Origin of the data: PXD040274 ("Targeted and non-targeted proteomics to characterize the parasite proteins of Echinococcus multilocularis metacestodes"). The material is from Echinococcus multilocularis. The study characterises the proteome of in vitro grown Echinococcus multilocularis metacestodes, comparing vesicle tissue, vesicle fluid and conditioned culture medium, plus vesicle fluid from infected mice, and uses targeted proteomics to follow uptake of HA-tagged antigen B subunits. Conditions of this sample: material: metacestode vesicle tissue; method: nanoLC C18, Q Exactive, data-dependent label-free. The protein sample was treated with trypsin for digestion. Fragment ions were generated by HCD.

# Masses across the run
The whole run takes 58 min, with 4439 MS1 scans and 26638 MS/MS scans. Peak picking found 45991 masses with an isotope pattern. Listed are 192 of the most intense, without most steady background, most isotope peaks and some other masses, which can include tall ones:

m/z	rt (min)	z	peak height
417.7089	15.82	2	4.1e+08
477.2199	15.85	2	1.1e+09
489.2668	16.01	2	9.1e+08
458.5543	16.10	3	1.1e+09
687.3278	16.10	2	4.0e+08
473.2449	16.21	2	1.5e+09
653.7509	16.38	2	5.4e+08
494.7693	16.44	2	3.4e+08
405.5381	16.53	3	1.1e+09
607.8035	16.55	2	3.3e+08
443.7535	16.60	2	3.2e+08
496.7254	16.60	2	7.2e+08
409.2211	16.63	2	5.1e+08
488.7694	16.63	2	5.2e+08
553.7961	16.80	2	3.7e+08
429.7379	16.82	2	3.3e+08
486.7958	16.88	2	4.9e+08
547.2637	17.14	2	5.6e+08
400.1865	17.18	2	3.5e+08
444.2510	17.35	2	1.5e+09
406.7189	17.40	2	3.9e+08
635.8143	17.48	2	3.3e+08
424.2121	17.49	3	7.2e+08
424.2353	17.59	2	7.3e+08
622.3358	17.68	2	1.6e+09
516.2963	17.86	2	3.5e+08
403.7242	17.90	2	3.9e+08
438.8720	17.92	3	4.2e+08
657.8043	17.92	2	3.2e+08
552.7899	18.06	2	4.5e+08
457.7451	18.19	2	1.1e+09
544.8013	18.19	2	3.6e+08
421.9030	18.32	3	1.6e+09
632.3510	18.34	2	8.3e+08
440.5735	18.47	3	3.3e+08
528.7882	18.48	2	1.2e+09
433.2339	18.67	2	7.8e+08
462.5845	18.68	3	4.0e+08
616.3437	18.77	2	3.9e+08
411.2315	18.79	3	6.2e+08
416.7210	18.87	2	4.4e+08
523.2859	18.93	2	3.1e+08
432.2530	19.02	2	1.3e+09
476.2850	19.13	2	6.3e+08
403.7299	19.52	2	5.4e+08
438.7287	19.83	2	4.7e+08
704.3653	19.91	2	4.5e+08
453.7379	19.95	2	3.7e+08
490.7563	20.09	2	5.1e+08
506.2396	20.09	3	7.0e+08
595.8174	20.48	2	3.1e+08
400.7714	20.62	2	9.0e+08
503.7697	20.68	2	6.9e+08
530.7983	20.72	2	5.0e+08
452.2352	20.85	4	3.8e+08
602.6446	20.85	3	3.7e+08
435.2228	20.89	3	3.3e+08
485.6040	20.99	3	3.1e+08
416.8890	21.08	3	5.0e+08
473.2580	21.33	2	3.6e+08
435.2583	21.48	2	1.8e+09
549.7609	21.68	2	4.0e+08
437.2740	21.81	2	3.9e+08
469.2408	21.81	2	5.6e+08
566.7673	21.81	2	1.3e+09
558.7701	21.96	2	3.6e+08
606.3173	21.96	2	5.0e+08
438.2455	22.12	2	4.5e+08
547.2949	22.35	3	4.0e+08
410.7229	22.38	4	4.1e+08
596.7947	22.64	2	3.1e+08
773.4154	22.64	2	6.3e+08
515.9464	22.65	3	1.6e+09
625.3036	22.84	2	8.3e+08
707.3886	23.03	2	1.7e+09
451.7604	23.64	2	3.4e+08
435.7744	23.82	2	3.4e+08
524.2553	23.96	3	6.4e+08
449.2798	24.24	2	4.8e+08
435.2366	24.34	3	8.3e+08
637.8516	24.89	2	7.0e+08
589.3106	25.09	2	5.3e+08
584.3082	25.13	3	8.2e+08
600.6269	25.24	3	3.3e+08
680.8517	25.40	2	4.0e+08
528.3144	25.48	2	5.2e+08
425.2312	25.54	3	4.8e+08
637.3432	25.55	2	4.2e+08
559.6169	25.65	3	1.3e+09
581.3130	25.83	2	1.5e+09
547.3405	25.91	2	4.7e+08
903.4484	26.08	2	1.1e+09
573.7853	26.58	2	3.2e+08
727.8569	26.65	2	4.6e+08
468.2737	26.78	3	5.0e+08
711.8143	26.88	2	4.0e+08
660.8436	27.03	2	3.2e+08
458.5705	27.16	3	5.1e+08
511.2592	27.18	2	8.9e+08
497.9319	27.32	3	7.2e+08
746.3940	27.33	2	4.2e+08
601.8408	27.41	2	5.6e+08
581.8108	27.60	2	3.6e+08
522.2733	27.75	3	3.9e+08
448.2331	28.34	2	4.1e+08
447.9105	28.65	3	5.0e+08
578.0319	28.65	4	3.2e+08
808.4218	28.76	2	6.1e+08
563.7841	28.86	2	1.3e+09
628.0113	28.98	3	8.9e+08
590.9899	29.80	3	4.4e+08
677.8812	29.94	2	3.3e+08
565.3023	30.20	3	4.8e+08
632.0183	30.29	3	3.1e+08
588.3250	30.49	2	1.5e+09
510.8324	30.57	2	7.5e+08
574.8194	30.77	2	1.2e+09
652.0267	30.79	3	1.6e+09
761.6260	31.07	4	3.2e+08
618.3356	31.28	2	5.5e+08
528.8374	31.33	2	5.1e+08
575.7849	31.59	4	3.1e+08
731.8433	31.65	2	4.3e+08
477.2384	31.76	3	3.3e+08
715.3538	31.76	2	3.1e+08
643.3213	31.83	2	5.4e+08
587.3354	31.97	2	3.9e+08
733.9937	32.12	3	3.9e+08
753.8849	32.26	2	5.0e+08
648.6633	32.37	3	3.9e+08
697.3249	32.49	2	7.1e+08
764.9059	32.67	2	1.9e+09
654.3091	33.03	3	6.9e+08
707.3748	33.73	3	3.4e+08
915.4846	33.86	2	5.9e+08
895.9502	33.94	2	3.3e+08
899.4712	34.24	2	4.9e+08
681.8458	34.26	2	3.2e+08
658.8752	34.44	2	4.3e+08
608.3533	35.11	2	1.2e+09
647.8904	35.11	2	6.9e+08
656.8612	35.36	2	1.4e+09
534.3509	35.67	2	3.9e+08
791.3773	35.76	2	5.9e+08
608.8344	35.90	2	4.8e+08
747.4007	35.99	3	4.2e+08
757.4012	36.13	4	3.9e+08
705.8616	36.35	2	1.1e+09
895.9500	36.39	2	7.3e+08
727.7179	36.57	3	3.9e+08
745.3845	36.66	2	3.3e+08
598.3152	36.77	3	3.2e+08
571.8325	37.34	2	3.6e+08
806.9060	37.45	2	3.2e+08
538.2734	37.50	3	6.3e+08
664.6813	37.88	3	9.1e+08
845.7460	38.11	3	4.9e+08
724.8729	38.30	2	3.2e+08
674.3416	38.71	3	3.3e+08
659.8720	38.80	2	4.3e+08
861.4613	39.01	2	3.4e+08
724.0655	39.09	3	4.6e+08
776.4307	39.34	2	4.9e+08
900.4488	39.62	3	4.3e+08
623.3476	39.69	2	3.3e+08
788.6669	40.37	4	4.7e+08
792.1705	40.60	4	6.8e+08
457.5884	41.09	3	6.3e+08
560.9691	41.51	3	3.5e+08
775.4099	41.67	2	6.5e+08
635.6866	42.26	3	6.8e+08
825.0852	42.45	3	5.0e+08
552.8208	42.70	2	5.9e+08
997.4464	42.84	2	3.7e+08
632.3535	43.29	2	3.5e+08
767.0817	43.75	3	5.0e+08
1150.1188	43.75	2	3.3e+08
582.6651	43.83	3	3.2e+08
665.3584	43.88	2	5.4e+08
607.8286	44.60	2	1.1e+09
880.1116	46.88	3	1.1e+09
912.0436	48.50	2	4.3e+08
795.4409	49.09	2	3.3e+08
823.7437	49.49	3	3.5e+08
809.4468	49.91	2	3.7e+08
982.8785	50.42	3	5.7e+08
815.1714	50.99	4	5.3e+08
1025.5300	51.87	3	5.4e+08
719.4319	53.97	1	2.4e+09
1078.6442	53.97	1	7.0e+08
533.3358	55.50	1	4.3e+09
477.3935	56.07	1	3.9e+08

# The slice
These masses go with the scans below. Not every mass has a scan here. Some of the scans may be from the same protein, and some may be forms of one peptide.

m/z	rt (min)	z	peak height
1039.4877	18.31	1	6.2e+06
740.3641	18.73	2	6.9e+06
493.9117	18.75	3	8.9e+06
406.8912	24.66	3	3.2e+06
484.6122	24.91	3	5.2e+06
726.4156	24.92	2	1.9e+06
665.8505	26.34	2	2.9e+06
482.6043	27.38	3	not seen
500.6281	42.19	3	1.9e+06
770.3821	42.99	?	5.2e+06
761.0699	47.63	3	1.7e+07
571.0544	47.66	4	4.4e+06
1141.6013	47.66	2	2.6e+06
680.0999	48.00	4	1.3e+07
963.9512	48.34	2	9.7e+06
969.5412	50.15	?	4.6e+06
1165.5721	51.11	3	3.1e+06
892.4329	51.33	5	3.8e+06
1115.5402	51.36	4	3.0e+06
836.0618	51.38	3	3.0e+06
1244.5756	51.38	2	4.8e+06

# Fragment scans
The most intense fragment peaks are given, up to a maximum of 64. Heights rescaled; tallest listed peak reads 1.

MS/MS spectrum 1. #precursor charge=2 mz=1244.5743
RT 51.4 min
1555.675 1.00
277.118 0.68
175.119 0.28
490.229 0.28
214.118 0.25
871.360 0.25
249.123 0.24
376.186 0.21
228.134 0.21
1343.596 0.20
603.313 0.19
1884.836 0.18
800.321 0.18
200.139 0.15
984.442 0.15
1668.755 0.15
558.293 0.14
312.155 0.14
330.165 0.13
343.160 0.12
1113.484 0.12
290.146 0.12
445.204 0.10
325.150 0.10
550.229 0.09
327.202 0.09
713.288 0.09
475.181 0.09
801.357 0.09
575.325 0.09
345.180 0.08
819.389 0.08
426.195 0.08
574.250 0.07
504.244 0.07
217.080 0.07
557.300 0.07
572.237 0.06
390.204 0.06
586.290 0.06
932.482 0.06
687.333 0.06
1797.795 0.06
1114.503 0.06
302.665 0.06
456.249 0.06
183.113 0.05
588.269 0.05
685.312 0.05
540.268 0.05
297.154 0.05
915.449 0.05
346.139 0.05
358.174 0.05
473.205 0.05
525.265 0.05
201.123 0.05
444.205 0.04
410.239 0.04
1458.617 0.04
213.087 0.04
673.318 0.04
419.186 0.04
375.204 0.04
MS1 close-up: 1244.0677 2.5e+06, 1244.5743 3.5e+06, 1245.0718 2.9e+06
Peptide matches:
#1 FEVNISELPDVMEIASYMEDR as its M+1 isotope, probability 99%
Peak identities:
175.12,y1 +R
290.15,y2 +D
419.19,y3 +E
550.23,y4 +M
713.29,y5 +Y
800.32,y6 +S
871.36,y7 +A
984.44,y8 +I
1113.48,y9 +E
1343.60,y11 +VM
1458.62,y12 +D
1555.68,y13 +P
1668.76,y14 +L
1797.80,y15 +E
1884.84,y16 +S
277.12,b2 +FE
376.19,b3 +V
490.23,b4 +N
603.31,b5 +I
819.39,b7 +SE
932.48,b8 +L
358.17,b3-H2O
473.21,b4-NH3
586.29,b5-NH3
673.32,b6-NH3
915.45,b8-NH3
249.12,a2
183.11,int(IS-H2O)
200.14,int(NI-CO)
201.12,int(IS)
213.09,int(PD)
214.12,int(VN)
217.08,int(SE)
228.13,int(NI)
312.16,int(PDV)
325.15,int(EVN-H2O)
327.20,int(VNI)
330.17,int(ISE)
343.16,int(EVN)
444.21,int(NISE)
475.18,int(DVME)
572.24,int(PDVME)

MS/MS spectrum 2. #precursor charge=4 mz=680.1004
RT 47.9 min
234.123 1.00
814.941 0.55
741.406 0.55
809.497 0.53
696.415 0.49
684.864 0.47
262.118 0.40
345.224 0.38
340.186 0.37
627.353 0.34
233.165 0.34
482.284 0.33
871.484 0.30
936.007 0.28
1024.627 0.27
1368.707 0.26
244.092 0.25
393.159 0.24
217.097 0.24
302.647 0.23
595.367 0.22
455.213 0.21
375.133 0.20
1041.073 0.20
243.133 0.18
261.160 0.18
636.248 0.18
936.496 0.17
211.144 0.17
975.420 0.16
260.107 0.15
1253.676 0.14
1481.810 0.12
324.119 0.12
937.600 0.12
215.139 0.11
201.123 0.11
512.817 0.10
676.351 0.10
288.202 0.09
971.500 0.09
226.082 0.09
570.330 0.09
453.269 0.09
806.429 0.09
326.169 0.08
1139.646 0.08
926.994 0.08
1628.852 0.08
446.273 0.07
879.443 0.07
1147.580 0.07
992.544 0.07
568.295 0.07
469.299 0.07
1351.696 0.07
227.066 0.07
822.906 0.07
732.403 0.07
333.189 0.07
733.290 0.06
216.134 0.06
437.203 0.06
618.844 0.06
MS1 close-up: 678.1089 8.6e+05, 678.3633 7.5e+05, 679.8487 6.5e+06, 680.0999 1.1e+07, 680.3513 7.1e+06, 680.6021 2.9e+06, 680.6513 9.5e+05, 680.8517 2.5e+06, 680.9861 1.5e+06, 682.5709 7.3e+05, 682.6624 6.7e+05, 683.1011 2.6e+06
Peptide matches:
#1 NFMQDPLEIFIDNDSKLTLHGLR as its M+1 isotope, probability 99%
Peak identities:
288.20,y2 +LR
345.22,y3 +G
482.28,y4 +H
595.37,y5 +L
696.42,y6 +T
809.50,y7 +L
937.60,y8 +K
469.30,y8^2
1024.63,y9 +S
512.82,y9^2
1139.65,y10 +D
570.33,y10^2
627.35,y11^2 +N
684.86,y12^2 +D
1481.81,y13 +I
741.41,y13^2
814.94,y14^2 +F
871.48,y15^2 +I
936.01,y16^2 +E
992.54,y17^2 +L
1041.07,y18^2 +P
262.12,b2 +NF
393.16,b3 +M
636.25,b5 +QD
733.29,b6 +P
975.42,b8 +LE
618.84,y11-NH3^2
1351.70,y12-NH3
676.35,y12-NH3^2
732.40,y13-H2O^2
806.43,y14-NH3^2
926.99,y16-H2O^2
234.12,a2
211.14,int(PL)
215.14,int(LT)
216.13,int(SK)
233.17,int(IF-CO)
243.13,int(LE)
244.09,int(QD)
260.11,int(MQ)
261.16,int(IF)
326.17,int(DPL)
340.19,int(PLE)
375.13,int(MQD)
453.27,int(PLEI)
455.21,int(DPLE)

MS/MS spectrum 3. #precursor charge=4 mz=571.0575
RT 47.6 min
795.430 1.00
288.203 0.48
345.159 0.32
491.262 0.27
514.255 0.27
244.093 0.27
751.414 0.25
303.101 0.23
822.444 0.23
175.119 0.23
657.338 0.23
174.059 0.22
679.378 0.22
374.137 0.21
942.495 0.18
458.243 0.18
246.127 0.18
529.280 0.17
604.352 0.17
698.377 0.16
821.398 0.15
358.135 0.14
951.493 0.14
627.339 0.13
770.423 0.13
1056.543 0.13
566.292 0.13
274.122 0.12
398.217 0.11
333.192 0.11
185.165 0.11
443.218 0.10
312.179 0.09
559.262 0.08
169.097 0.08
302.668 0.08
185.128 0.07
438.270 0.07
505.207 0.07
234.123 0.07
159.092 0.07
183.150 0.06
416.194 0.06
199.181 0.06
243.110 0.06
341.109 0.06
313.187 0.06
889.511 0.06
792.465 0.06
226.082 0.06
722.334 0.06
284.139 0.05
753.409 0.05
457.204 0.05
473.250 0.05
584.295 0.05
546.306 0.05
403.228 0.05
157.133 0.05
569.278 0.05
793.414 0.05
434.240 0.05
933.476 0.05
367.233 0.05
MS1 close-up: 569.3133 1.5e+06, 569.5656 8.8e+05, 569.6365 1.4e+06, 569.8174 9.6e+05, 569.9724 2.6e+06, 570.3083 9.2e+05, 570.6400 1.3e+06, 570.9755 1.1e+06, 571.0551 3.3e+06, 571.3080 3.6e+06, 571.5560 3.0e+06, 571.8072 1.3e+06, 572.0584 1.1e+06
Peptide matches:
#1 C[Carbamidomethyl]IALAQLLVDQNFPAIAMHR, probability 90%
Peak identities:
175.12,y1 +R
312.18,y2 +H
443.22,y3 +M
514.26,y4 +A
627.34,y5 +I
698.38,y6 +A
795.43,y7 +P
398.22,y7^2
942.50,y8 +F
1056.54,y9 +N
274.12,b2 +C[Carbamidomethyl]I
345.16,b3 +A
458.24,b4 +L
529.28,b5 +A
657.34,b6 +Q
770.42,b7 +L
584.30,y10-NH3^2
246.13,a2
157.13,int(IA-CO)
169.10,int(PA)
185.13,int(IA)
243.11,int(QN)
244.09,int(DQ)
313.19,int(LAQ)
358.14,int(DQN)
457.20,int(VDQN)
505.21,int(DQNF)

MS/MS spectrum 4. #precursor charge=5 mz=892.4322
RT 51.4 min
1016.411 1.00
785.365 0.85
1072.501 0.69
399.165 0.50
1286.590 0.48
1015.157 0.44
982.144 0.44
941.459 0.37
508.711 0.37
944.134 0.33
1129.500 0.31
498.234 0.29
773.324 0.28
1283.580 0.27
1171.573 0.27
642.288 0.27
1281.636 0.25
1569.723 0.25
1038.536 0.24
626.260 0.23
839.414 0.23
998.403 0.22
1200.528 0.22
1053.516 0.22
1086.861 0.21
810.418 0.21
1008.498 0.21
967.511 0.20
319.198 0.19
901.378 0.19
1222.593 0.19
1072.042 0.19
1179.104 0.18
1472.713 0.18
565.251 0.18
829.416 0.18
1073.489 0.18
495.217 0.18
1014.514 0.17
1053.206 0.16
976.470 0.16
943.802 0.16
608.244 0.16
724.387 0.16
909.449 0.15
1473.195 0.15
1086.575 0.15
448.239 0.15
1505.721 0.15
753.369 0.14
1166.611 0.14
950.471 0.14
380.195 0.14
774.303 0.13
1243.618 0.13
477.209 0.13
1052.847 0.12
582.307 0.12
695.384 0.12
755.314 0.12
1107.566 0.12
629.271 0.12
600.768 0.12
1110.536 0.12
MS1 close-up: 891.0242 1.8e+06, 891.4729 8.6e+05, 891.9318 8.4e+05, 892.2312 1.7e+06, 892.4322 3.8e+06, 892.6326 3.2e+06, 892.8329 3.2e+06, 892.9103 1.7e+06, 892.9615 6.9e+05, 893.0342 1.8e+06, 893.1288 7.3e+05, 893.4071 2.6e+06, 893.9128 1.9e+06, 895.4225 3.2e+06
Peptide matches:
#1 ELHDMFQDLATLVDSQQETIDKIEYNVDQAKDYIETAK as its M+1 isotope, probability 85%
#2 ELHDMFQDLATLVDSQ[Deamidated]QETIDKIEYNVDQAKDYIETAK, probability 5%
#3 ELHDMFQDLATLVDSQQ[Deamidated]ETIDKIEYNVDQAKDYIETAK, probability 5%
A deamidated peptide is hard to tell from a heavier isotope of the unmodified one.
Peak identities for the first candidate:
319.20,y3 +TAK
448.24,y4 +E
724.39,y6 +YI
839.41,y7 +D
967.51,y8 +K
1038.54,y9 +A
1166.61,y10 +Q
1281.64,y11 +D
829.42,y14^2 +YNV
950.47,y16^2 +IE
1014.51,y17^2 +K
1072.04,y18^2 +D
1179.10,y20^2 +TI
1243.62,y21^2 +E
943.80,y24^3 +SQQ
1472.71,y25^2 +D
982.14,y25^3
1015.16,y26^3 +V
1052.85,y27^3 +L
380.20,b3 +ELH
495.22,b4 +D
626.26,b5 +M
773.32,b6 +F
901.38,b7 +Q
1016.41,b8 +D
508.71,b8^2
1129.50,b9 +L
565.25,b9^2
1200.53,b10 +A
600.77,b10^2
941.46,y16-H2O^2
477.21,b4-H2O
608.24,b5-H2O
755.31,b6-H2O
998.40,b8-H2O
1283.58,b11-H2O
642.29,b11-H2O^2
1473.20,b25-H2O^2
944.13,y24^3 M+1

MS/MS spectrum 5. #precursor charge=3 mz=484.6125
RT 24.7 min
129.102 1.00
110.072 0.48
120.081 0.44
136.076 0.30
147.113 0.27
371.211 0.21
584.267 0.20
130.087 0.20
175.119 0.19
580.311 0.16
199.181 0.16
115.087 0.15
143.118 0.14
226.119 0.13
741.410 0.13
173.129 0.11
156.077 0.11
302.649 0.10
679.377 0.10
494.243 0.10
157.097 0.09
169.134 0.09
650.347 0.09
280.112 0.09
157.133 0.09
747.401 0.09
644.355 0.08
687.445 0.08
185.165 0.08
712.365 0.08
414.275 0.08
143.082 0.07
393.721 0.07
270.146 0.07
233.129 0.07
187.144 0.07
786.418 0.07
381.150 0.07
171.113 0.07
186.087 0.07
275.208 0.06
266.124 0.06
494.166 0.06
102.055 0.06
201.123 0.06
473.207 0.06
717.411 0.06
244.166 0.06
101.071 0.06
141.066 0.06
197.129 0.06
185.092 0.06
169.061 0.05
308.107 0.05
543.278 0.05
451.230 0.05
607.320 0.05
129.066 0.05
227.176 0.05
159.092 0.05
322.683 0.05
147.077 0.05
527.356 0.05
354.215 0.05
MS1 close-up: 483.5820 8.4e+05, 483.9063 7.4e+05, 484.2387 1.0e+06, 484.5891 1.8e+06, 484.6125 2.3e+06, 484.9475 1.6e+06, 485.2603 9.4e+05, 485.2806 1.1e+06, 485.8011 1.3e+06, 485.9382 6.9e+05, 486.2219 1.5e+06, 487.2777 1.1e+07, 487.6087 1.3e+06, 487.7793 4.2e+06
Peptide matches:
#1 HQDIIKLEQSIK, probability 99%
Peak identities:
147.11,y1 +K
717.41,y6
266.12,b2 +HQ
381.15,b3 +D
607.32,b5 +II
129.10,y1-H2O
130.09,y1-NH3
644.36,b11-H2O^2
101.07,imm Q
102.06,imm E
110.07,imm H

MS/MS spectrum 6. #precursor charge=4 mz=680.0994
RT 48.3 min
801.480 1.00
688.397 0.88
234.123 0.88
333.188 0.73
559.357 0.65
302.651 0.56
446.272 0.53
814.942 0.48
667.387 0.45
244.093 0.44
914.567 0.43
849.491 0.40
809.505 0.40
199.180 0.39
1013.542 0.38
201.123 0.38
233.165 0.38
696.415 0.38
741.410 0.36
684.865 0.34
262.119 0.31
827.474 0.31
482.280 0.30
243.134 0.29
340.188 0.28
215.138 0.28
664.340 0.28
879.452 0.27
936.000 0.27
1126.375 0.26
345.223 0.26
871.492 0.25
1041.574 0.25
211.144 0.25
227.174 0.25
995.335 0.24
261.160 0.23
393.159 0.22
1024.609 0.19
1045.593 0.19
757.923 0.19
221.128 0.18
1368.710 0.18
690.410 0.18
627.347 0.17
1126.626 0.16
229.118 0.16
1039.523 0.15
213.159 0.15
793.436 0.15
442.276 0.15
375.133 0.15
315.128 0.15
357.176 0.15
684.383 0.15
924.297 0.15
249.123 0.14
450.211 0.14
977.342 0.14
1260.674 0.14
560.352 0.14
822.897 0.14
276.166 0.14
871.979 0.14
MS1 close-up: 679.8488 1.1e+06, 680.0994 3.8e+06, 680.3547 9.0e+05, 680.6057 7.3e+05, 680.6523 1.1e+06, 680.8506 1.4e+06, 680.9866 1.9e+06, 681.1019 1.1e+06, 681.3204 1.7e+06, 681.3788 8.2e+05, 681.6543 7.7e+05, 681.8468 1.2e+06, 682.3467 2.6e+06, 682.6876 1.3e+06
Peptide matches:
#1 NFMQDPLEIFIDNDSKLTLHGLR as its M+1 isotope, probability 98%
Peak identities:
345.22,y3 +GLR
482.28,y4 +H
696.42,y6 +TL
809.51,y7 +L
1024.61,y9 +SK
627.35,y11^2 +ND
1368.71,y12 +D
684.87,y12^2
741.41,y13^2 +I
814.94,y14^2 +F
871.49,y15^2 +I
936.00,y16^2 +E
262.12,b2 +NF
393.16,b3 +M
234.12,a2
340.19,int(PLE)
375.13,int(MQD)

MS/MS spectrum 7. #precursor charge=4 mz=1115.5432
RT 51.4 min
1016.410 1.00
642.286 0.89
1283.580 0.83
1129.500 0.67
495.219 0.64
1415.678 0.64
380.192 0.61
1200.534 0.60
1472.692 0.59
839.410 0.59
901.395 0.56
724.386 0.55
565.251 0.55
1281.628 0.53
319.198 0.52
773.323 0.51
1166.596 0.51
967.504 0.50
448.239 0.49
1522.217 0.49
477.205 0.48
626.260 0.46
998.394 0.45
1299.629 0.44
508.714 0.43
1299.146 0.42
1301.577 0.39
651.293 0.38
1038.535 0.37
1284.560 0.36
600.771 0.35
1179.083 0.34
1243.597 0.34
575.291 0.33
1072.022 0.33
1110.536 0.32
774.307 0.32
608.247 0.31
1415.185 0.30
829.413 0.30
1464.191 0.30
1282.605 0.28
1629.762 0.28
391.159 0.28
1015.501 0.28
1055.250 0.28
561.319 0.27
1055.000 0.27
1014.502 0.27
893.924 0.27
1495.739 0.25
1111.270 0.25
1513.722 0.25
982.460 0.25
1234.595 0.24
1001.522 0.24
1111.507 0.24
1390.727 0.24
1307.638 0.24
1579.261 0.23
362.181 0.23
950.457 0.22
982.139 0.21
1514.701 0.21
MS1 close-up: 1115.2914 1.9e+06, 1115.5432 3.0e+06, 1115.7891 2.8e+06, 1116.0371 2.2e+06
Peptide matches:
#1 ELHDMFQDLATLVDSQQETIDKIEYNVDQAKDYIETAK as its M+2 isotope, probability 99%
Peak identities:
319.20,y3 +TAK
448.24,y4 +E
561.32,y5 +I
724.39,y6 +Y
839.41,y7 +D
967.50,y8 +K
1038.54,y9 +A
1166.60,y10 +Q
1281.63,y11 +D
829.41,y14^2 +YNV
893.92,y15^2 +E
950.46,y16^2 +I
1014.50,y17^2 +K
1072.02,y18^2 +D
1179.08,y20^2 +TI
1243.60,y21^2 +E
1307.64,y22^2 +Q
1415.19,y24^2 +SQ
1472.69,y25^2 +D
982.14,y25^3
1522.22,y26^2 +V
380.19,b3 +ELH
495.22,b4 +D
626.26,b5 +M
773.32,b6 +F
901.40,b7 +Q
1016.41,b8 +D
508.71,b8^2
1129.50,b9 +L
565.25,b9^2
1200.53,b10 +A
600.77,b10^2
1301.58,b11 +T
651.29,b11^2
1513.72,b13 +LV
1299.63,b33^3
575.29,y10-NH3^2
1234.60,y21-H2O^2
1299.15,y22-NH3^2
1464.19,y25-NH3^2
362.18,b3-H2O
477.21,b4-H2O
608.25,b5-H2O
998.39,b8-H2O
1111.51,b9-H2O
1283.58,b11-H2O
1284.56,b11-NH3
642.29,b11-H2O^2
1495.74,b13-H2O
1110.54,precursor-H2O^4
391.16,int(FQD)
1415.68,y24^2 M+1

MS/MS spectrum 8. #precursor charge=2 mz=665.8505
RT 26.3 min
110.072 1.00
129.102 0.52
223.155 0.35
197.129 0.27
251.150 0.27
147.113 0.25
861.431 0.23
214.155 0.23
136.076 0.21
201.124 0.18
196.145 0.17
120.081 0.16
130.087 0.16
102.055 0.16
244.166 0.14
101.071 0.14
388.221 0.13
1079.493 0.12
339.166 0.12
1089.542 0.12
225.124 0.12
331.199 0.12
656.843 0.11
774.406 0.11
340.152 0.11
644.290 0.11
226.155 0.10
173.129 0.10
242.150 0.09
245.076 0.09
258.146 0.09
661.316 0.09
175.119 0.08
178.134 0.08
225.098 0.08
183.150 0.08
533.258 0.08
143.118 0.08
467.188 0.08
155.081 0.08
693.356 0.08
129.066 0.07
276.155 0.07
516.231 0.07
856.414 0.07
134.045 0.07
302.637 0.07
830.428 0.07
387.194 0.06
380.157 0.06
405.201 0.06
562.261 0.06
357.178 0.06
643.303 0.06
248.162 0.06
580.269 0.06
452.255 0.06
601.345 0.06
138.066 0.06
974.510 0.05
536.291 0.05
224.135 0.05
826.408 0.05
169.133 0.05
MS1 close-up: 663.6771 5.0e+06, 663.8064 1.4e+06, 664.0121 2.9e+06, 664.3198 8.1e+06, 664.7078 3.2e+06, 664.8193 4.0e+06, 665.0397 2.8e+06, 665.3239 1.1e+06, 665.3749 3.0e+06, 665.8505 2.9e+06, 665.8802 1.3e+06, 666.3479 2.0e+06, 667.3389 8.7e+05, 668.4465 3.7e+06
Peptide matches:
#1 QLDLSIQQEEK, probability 90%
Peak identities:
147.11,y1 +K
276.16,y2 +E
405.20,y3 +E
533.26,y4 +Q
661.32,y5 +Q
774.41,y6 +I
861.43,y7 +S
974.51,y8 +L
1089.54,y9 +D
242.15,b2 +QL
357.18,b3 +D
129.10,y1-H2O
130.09,y1-NH3
258.15,y2-H2O
387.19,y3-H2O
516.23,y4-NH3
643.30,y5-H2O
644.29,y5-NH3
224.14,b2-H2O
225.12,b2-NH3
339.17,b3-H2O
340.15,b3-NH3
452.26,b4-H2O
101.07,a1
214.16,a2
656.84,precursor-H2O^2
102.06,imm E

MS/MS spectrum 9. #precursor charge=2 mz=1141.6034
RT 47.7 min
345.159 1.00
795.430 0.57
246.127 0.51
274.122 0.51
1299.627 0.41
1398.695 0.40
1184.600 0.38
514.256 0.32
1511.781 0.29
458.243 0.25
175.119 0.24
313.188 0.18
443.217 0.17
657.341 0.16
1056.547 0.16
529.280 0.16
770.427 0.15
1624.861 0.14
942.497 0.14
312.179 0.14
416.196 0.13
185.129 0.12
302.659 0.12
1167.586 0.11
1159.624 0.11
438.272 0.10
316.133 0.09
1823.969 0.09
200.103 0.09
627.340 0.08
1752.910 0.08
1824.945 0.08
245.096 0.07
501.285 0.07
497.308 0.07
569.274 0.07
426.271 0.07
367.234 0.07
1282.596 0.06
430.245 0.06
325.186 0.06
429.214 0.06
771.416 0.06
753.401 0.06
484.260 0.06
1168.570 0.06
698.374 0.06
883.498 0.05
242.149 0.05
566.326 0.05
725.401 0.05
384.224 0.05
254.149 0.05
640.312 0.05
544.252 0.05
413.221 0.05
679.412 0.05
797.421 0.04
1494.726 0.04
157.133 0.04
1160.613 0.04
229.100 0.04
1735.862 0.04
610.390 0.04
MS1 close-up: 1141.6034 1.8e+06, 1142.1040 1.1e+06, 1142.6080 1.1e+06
Peptide matches:
#1 C[Carbamidomethyl]IALAQLLVDQNFPAIAMHR as its M+1 isotope, probability 99%
Peak identities:
175.12,y1 +R
312.18,y2 +H
443.22,y3 +M
514.26,y4 +A
627.34,y5 +I
698.37,y6 +A
795.43,y7 +P
942.50,y8 +F
1056.55,y9 +N
1184.60,y10 +Q
1299.63,y11 +D
1398.70,y12 +V
1511.78,y13 +L
1624.86,y14 +L
1752.91,y15 +Q
1823.97,y16 +A
274.12,b2 +C[Carbamidomethyl]I
345.16,b3 +A
458.24,b4 +L
529.28,b5 +A
657.34,b6 +Q
770.43,b7 +L
1282.60,y11-NH3
640.31,b6-NH3
753.40,b7-NH3
246.13,a2
430.25,a4
501.29,a5
157.13,int(IA-CO)
185.13,int(IA)
200.10,int(AQ)
242.15,int(QL)
313.19,int(LAQ)
384.22,int(ALAQ)
426.27,int(LAQL)
484.26,int(PAIAM)

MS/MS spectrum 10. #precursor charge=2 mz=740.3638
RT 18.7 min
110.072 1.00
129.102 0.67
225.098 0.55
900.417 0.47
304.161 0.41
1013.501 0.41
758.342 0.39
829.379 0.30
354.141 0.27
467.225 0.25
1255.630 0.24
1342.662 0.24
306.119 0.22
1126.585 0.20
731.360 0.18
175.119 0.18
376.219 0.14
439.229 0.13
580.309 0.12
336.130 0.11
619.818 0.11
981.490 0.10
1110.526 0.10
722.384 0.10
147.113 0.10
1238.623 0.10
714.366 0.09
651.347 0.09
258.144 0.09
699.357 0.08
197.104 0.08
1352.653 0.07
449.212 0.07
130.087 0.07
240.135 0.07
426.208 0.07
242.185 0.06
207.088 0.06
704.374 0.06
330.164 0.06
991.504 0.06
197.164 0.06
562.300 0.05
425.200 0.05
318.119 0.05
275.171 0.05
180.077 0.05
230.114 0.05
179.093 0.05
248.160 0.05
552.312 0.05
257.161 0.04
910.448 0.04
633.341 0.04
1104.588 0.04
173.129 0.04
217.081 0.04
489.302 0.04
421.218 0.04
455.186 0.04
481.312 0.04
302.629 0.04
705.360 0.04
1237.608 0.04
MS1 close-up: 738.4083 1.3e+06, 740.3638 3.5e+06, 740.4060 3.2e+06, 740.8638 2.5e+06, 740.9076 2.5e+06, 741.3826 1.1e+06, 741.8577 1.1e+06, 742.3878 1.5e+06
Peptide matches:
#1 HSEILAAPNQDER, probability 99%
Peak identities:
175.12,y1 +R
304.16,y2 +E
758.34,y6
829.38,y7 +A
900.42,y8 +A
1013.50,y9 +L
1126.59,y10 +I
1255.63,y11 +E
1342.66,y12 +S
225.10,b2 +HS
354.14,b3 +E
467.23,b4 +I
580.31,b5 +L
651.35,b6 +A
722.38,b7 +A
1237.61,y11-H2O
207.09,b2-H2O
336.13,b3-H2O
449.21,b4-H2O
562.30,b5-H2O
633.34,b6-H2O
704.37,b7-H2O
197.10,a2
439.23,a4
552.31,a5
731.36,precursor-H2O^2
217.08,int(SE)
240.14,int(AAP)
330.16,int(SEI)
455.19,int(PNQD)
110.07,imm H
Probably mixed in: KIKEAYEEITQK/2 at m/z 740.41, with y1 147.11, b2 242.19, y2 275.17, y3 376.22, y4 489.30, y7 910.45, y8 981.49, b8 991.50, b9 1104.59, y9 1110.53, y10 1238.62

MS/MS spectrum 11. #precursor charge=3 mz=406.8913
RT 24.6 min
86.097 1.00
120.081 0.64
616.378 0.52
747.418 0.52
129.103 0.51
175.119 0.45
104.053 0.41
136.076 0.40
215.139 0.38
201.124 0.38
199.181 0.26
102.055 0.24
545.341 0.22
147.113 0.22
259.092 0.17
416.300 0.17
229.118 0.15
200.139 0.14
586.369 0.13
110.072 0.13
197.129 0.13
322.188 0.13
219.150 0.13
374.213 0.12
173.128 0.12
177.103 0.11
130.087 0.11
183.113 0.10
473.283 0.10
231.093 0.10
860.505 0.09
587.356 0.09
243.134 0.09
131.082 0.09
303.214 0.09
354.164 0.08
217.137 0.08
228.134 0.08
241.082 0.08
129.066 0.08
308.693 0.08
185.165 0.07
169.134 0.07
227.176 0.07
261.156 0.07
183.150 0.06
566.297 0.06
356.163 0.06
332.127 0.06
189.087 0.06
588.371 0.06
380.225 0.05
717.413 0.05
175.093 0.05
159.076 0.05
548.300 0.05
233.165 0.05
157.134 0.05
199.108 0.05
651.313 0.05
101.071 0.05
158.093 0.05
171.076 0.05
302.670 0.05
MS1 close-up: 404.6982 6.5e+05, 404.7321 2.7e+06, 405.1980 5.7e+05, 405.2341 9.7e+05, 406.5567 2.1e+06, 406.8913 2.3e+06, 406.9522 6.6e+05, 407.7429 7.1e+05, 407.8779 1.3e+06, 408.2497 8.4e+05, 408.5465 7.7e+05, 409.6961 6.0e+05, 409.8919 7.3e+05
Peptide matches:
#1 VEEIMAEIKR as its M+1 isotope, probability 99%
Peak identities:
175.12,y1 +R
303.21,y2 +K
416.30,y3 +I
545.34,y4 +E
616.38,y5 +A
308.69,y5^2
747.42,y6 +M
374.21,y6^2
860.51,y7 +I
229.12,b2 +VE
158.09,y1-NH3
200.14,y3-NH3^2
201.12,a2
215.14,int(EI-CO)
241.08,int(EE-H2O)
243.13,int(EI)
259.09,int(EE)
332.13,int(MAE)
86.10,imm L/I
102.06,imm E
104.05,imm M

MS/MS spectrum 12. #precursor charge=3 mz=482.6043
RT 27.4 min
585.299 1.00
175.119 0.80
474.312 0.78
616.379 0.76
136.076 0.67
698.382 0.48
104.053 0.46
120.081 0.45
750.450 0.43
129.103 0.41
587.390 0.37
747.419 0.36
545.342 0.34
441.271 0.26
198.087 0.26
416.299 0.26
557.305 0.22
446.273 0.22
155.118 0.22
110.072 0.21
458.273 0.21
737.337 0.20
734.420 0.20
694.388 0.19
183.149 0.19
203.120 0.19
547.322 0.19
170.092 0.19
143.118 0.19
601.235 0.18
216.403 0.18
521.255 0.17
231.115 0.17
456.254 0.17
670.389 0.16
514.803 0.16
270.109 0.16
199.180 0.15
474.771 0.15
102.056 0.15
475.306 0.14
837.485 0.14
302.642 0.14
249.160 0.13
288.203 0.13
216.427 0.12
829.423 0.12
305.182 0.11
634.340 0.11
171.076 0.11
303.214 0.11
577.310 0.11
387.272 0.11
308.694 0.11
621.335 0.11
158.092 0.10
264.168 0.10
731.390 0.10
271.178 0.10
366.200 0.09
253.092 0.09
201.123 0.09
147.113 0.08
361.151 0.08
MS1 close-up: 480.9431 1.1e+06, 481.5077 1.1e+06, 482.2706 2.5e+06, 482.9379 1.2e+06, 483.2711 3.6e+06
Peptide matches:
#1 ARVEEIMAEIKR as its M+1 isotope, probability 99%
Peak identities:
175.12,y1 +R
303.21,y2 +K
416.30,y3 +I
545.34,y4 +E
616.38,y5 +A
308.69,y5^2
747.42,y6 +M
456.25,b4
585.30,b5 +E
698.38,b6 +I
829.42,b7 +M
158.09,y1-NH3
264.17,y4-H2O^2
557.31,a5
670.39,a6
102.06,imm E
104.05,imm M

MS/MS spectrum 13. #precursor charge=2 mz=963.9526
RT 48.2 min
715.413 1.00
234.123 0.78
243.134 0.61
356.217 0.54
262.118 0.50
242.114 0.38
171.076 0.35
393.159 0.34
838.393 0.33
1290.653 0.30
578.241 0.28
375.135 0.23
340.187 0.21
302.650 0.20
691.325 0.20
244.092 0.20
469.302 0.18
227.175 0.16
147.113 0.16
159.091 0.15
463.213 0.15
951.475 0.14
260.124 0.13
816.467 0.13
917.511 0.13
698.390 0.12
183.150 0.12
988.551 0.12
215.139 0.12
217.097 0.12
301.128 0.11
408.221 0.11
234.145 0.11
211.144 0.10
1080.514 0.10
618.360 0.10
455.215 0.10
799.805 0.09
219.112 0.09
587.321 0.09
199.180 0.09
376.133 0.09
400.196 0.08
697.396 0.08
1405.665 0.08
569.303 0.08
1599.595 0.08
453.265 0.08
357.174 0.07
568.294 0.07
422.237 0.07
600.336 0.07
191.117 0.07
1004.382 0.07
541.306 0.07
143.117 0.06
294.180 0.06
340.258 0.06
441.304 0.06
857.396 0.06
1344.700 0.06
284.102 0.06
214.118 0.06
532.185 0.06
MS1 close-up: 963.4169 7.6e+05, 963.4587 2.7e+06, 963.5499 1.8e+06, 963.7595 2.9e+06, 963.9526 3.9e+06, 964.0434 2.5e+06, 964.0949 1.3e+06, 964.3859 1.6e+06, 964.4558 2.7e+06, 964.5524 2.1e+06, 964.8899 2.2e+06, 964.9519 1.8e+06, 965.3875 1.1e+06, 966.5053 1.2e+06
Peptide matches:
#1 NFMQDPLEIFIDNDSK as its M+1 isotope, probability 99%
Peak identities:
147.11,y1 +K
234.15,y2 +S
463.21,y4 +ND
578.24,y5 +D
691.33,y6 +I
838.39,y7 +F
951.48,y8 +I
1080.51,y9 +E
1290.65,y11 +PL
262.12,b2 +NF
393.16,b3 +M
376.13,b3-NH3
234.12,a2
340.19,int(PLE)
356.22,int(LEI)
375.14,int(MQD)
455.22,int(DPLE)
600.34,int(PLEIF)

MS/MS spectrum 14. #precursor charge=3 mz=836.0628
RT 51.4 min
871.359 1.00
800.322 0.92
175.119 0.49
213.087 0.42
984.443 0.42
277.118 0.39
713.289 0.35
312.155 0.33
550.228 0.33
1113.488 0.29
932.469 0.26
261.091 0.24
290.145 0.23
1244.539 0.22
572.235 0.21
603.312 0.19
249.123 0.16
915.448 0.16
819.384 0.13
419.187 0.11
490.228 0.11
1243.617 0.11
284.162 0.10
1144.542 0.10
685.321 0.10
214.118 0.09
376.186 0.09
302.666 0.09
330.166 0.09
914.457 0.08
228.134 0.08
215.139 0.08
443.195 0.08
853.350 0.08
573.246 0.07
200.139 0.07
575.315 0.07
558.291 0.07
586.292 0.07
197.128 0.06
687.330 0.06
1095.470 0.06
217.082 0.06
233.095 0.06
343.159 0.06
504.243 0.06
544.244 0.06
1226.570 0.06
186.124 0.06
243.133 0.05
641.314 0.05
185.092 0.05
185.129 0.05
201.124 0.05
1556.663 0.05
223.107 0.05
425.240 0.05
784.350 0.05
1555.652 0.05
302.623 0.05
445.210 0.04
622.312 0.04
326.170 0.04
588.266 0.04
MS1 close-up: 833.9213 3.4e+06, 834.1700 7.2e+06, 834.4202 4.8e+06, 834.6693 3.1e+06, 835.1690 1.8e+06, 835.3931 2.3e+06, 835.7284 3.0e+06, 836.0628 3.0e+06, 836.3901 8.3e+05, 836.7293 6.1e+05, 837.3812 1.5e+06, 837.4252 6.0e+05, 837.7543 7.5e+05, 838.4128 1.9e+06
Peptide matches:
#1 FEVNISELPDVM[Oxidation]EIASYMEDR as its M+3 isotope, probability 90%
Peak identities:
175.12,y1 +R
290.15,y2 +D
419.19,y3 +E
550.23,y4 +M
713.29,y5 +Y
800.32,y6 +S
871.36,y7 +A
984.44,y8 +I
1113.49,y9 +E
277.12,b2 +FE
376.19,b3 +V
490.23,b4 +N
603.31,b5 +I
819.38,b7 +SE
932.47,b8 +L
1144.54,b10 +PD
1243.62,b11 +V
853.35,y7-H2O
1095.47,y9-H2O
586.29,b5-NH3
914.46,b8-H2O
915.45,b8-NH3
249.12,a2
575.32,a5
185.09,int(PD-CO)
185.13,int(IA)
186.12,int(VN-CO)
200.14,int(NI-CO)
201.12,int(IS)
213.09,int(PD)
214.12,int(VN)
215.14,int(EL-CO)
217.08,int(SE)
228.13,int(NI)
233.10,int(ME-CO)
243.13,int(EL)
261.09,int(ME)
312.16,int(PDV)
326.17,int(LPD)
330.17,int(ISE)
343.16,int(EVN)
425.24,int(LPDV)

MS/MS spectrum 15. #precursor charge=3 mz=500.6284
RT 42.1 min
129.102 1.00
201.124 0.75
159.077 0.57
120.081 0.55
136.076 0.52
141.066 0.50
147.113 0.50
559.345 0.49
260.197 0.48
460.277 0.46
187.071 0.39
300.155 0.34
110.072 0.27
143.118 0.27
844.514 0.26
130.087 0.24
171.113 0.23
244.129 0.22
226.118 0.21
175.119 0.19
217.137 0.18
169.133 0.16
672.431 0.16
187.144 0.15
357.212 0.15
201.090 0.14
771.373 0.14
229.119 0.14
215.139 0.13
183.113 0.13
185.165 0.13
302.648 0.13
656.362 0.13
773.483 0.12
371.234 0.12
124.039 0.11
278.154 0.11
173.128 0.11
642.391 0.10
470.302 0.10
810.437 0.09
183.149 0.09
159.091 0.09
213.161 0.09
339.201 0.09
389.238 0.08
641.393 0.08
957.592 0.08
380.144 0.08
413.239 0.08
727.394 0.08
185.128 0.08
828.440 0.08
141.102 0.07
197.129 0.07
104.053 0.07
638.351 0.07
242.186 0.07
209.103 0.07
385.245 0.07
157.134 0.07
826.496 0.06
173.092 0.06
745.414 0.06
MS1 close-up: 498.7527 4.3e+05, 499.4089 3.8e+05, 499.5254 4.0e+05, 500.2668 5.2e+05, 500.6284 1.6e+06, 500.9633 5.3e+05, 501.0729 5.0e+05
Peptide matches:
#1 GEIDKIATLVAEIK, probability 99%
Peak identities:
147.11,y1 +K
260.20,y2 +I
389.24,y3 +E
460.28,y4 +A
559.35,y5 +V
672.43,y6 +L
773.48,y7 +T
844.51,y8 +A
957.59,y9 +I
187.07,b2 +GE
300.16,b3 +I
656.36,b6 +DKI
727.39,b7 +A
828.44,b8 +T
129.10,y1-H2O
130.09,y1-NH3
242.19,y2-H2O
826.50,y8-H2O
470.30,y9-H2O^2
638.35,b6-H2O
810.44,b8-H2O
159.08,a2
357.21,int(IDK)
385.25,int(ATLV)
413.24,int(LVAE)

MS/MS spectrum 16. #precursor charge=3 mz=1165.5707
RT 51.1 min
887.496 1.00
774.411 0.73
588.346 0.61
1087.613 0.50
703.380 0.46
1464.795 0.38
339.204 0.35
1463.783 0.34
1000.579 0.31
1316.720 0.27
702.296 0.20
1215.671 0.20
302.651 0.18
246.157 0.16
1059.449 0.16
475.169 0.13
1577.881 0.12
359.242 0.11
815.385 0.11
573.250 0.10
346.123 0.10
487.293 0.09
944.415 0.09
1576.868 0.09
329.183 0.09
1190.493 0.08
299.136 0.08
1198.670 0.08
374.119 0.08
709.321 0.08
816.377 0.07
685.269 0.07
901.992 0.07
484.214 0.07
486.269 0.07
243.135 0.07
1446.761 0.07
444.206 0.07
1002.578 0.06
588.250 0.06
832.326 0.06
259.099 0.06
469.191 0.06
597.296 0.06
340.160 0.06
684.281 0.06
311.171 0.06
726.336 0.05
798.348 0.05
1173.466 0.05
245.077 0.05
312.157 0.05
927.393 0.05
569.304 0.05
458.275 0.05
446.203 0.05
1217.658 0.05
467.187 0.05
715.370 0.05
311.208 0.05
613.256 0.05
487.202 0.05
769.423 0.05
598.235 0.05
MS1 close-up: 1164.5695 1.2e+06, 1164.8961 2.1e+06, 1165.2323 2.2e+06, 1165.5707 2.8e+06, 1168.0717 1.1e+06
Peptide matches:
#1 NITDEELEDMLESGNPQIFTQSILADTQLAR as its M+3 isotope, probability 95%
Peak identities:
246.16,y2 +AR
359.24,y3 +L
487.29,y4 +Q
588.35,y5 +T
703.38,y6 +D
774.41,y7 +A
887.50,y8 +L
1000.58,y9 +I
1087.61,y10 +S
1215.67,y11 +Q
1316.72,y12 +T
1463.78,y13 +F
1576.87,y14 +I
329.18,b3 +NIT
444.21,b4 +D
573.25,b5 +E
702.30,b6 +E
815.39,b7 +L
944.42,b8 +E
1059.45,b9 +D
1190.49,b10 +M
1446.76,y13-NH3
311.17,b3-H2O
312.16,b3-NH3
684.28,b6-H2O
685.27,b6-NH3
798.35,b7-NH3
927.39,b8-NH3
1173.47,b10-NH3
243.14,int(EL)
245.08,int(DE)
339.20,int(PQI)
340.16,int(NPQ)
346.12,int(TDE)
374.12,int(DEE)
475.17,int(TDEE)
486.27,int(PQIF)
487.20,int(DEEL)
1464.80,y13 M+1
1577.88,y14 M+1

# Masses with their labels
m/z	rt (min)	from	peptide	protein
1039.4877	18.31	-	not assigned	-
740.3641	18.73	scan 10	HSEILAAPNQDER	Syntaxin 1a (A0A068Y5Y6)
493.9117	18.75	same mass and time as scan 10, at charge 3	HSEILAAPNQDER	Syntaxin 1a (A0A068Y5Y6)
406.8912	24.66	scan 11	VEEIMAEIKR as its M+1 isotope	Syntaxin 1a (A0A068Y5Y6)
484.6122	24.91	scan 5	HQDIIKLEQSIK	Syntaxin 1a (A0A068Y5Y6)
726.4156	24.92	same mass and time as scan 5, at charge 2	HQDIIKLEQSIK	Syntaxin 1a (A0A068Y5Y6)
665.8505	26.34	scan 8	QLDLSIQQEEK	Syntaxin 1a (A0A068Y5Y6)
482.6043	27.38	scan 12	ARVEEIMAEIKR as its M+1 isotope	Syntaxin 1a (A0A068Y5Y6)
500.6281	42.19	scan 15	GEIDKIATLVAEIK	Syntaxin 1a (A0A068Y5Y6)
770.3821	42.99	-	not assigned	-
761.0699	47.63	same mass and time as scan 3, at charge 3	C[Carbamidomethyl]IALAQLLVDQNFPAIAMHR	RNA helicase (A0A068Y0Y7)
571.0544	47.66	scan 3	C[Carbamidomethyl]IALAQLLVDQNFPAIAMHR	RNA helicase (A0A068Y0Y7)
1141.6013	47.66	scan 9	C[Carbamidomethyl]IALAQLLVDQNFPAIAMHR as its M+1 isotope	RNA helicase (A0A068Y0Y7)
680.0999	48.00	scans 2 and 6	NFMQDPLEIFIDNDSKLTLHGLR as its M+1 isotope	RNA helicase (A0A068Y0Y7)
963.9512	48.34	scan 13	NFMQDPLEIFIDNDSK as its M+1 isotope	RNA helicase (A0A068Y0Y7)
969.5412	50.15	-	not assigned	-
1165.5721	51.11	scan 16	NITDEELEDMLESGNPQIFTQSILADTQLAR as its M+3 isotope	Syntaxin 1a (A0A068Y5Y6)
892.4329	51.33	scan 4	ELHDMFQDLATLVDSQQETIDKIEYNVDQAKDYIETAK as its M+1 isotope	Syntaxin 1a (A0A068Y5Y6)
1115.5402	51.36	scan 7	ELHDMFQDLATLVDSQQETIDKIEYNVDQAKDYIETAK as its M+2 isotope	Syntaxin 1a (A0A068Y5Y6)
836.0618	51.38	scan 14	FEVNISELPDVM[Oxidation]EIASYMEDR as its M+3 isotope	RNA helicase (A0A068Y0Y7)
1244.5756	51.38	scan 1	FEVNISELPDVMEIASYMEDR as its M+1 isotope	RNA helicase (A0A068Y0Y7)

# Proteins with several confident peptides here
- Scans 1, 2, 3, 6, 9, 13 and 14: 4 peptides of RNA helicase (EmuJ_000546900, A0A068Y0Y7). These scans cover residues 240-262, 299-318 and 406-426 of its 426 residues.
- Scans 4, 5, 7, 8, 10, 11, 12, 15 and 16: 8 peptides of Syntaxin 1a (EmuJ_000746800, A0A068Y5Y6). These scans cover residues 42-55, 58-70, 73-84, 95-105, 159-189 and 199-248 of its 290 residues.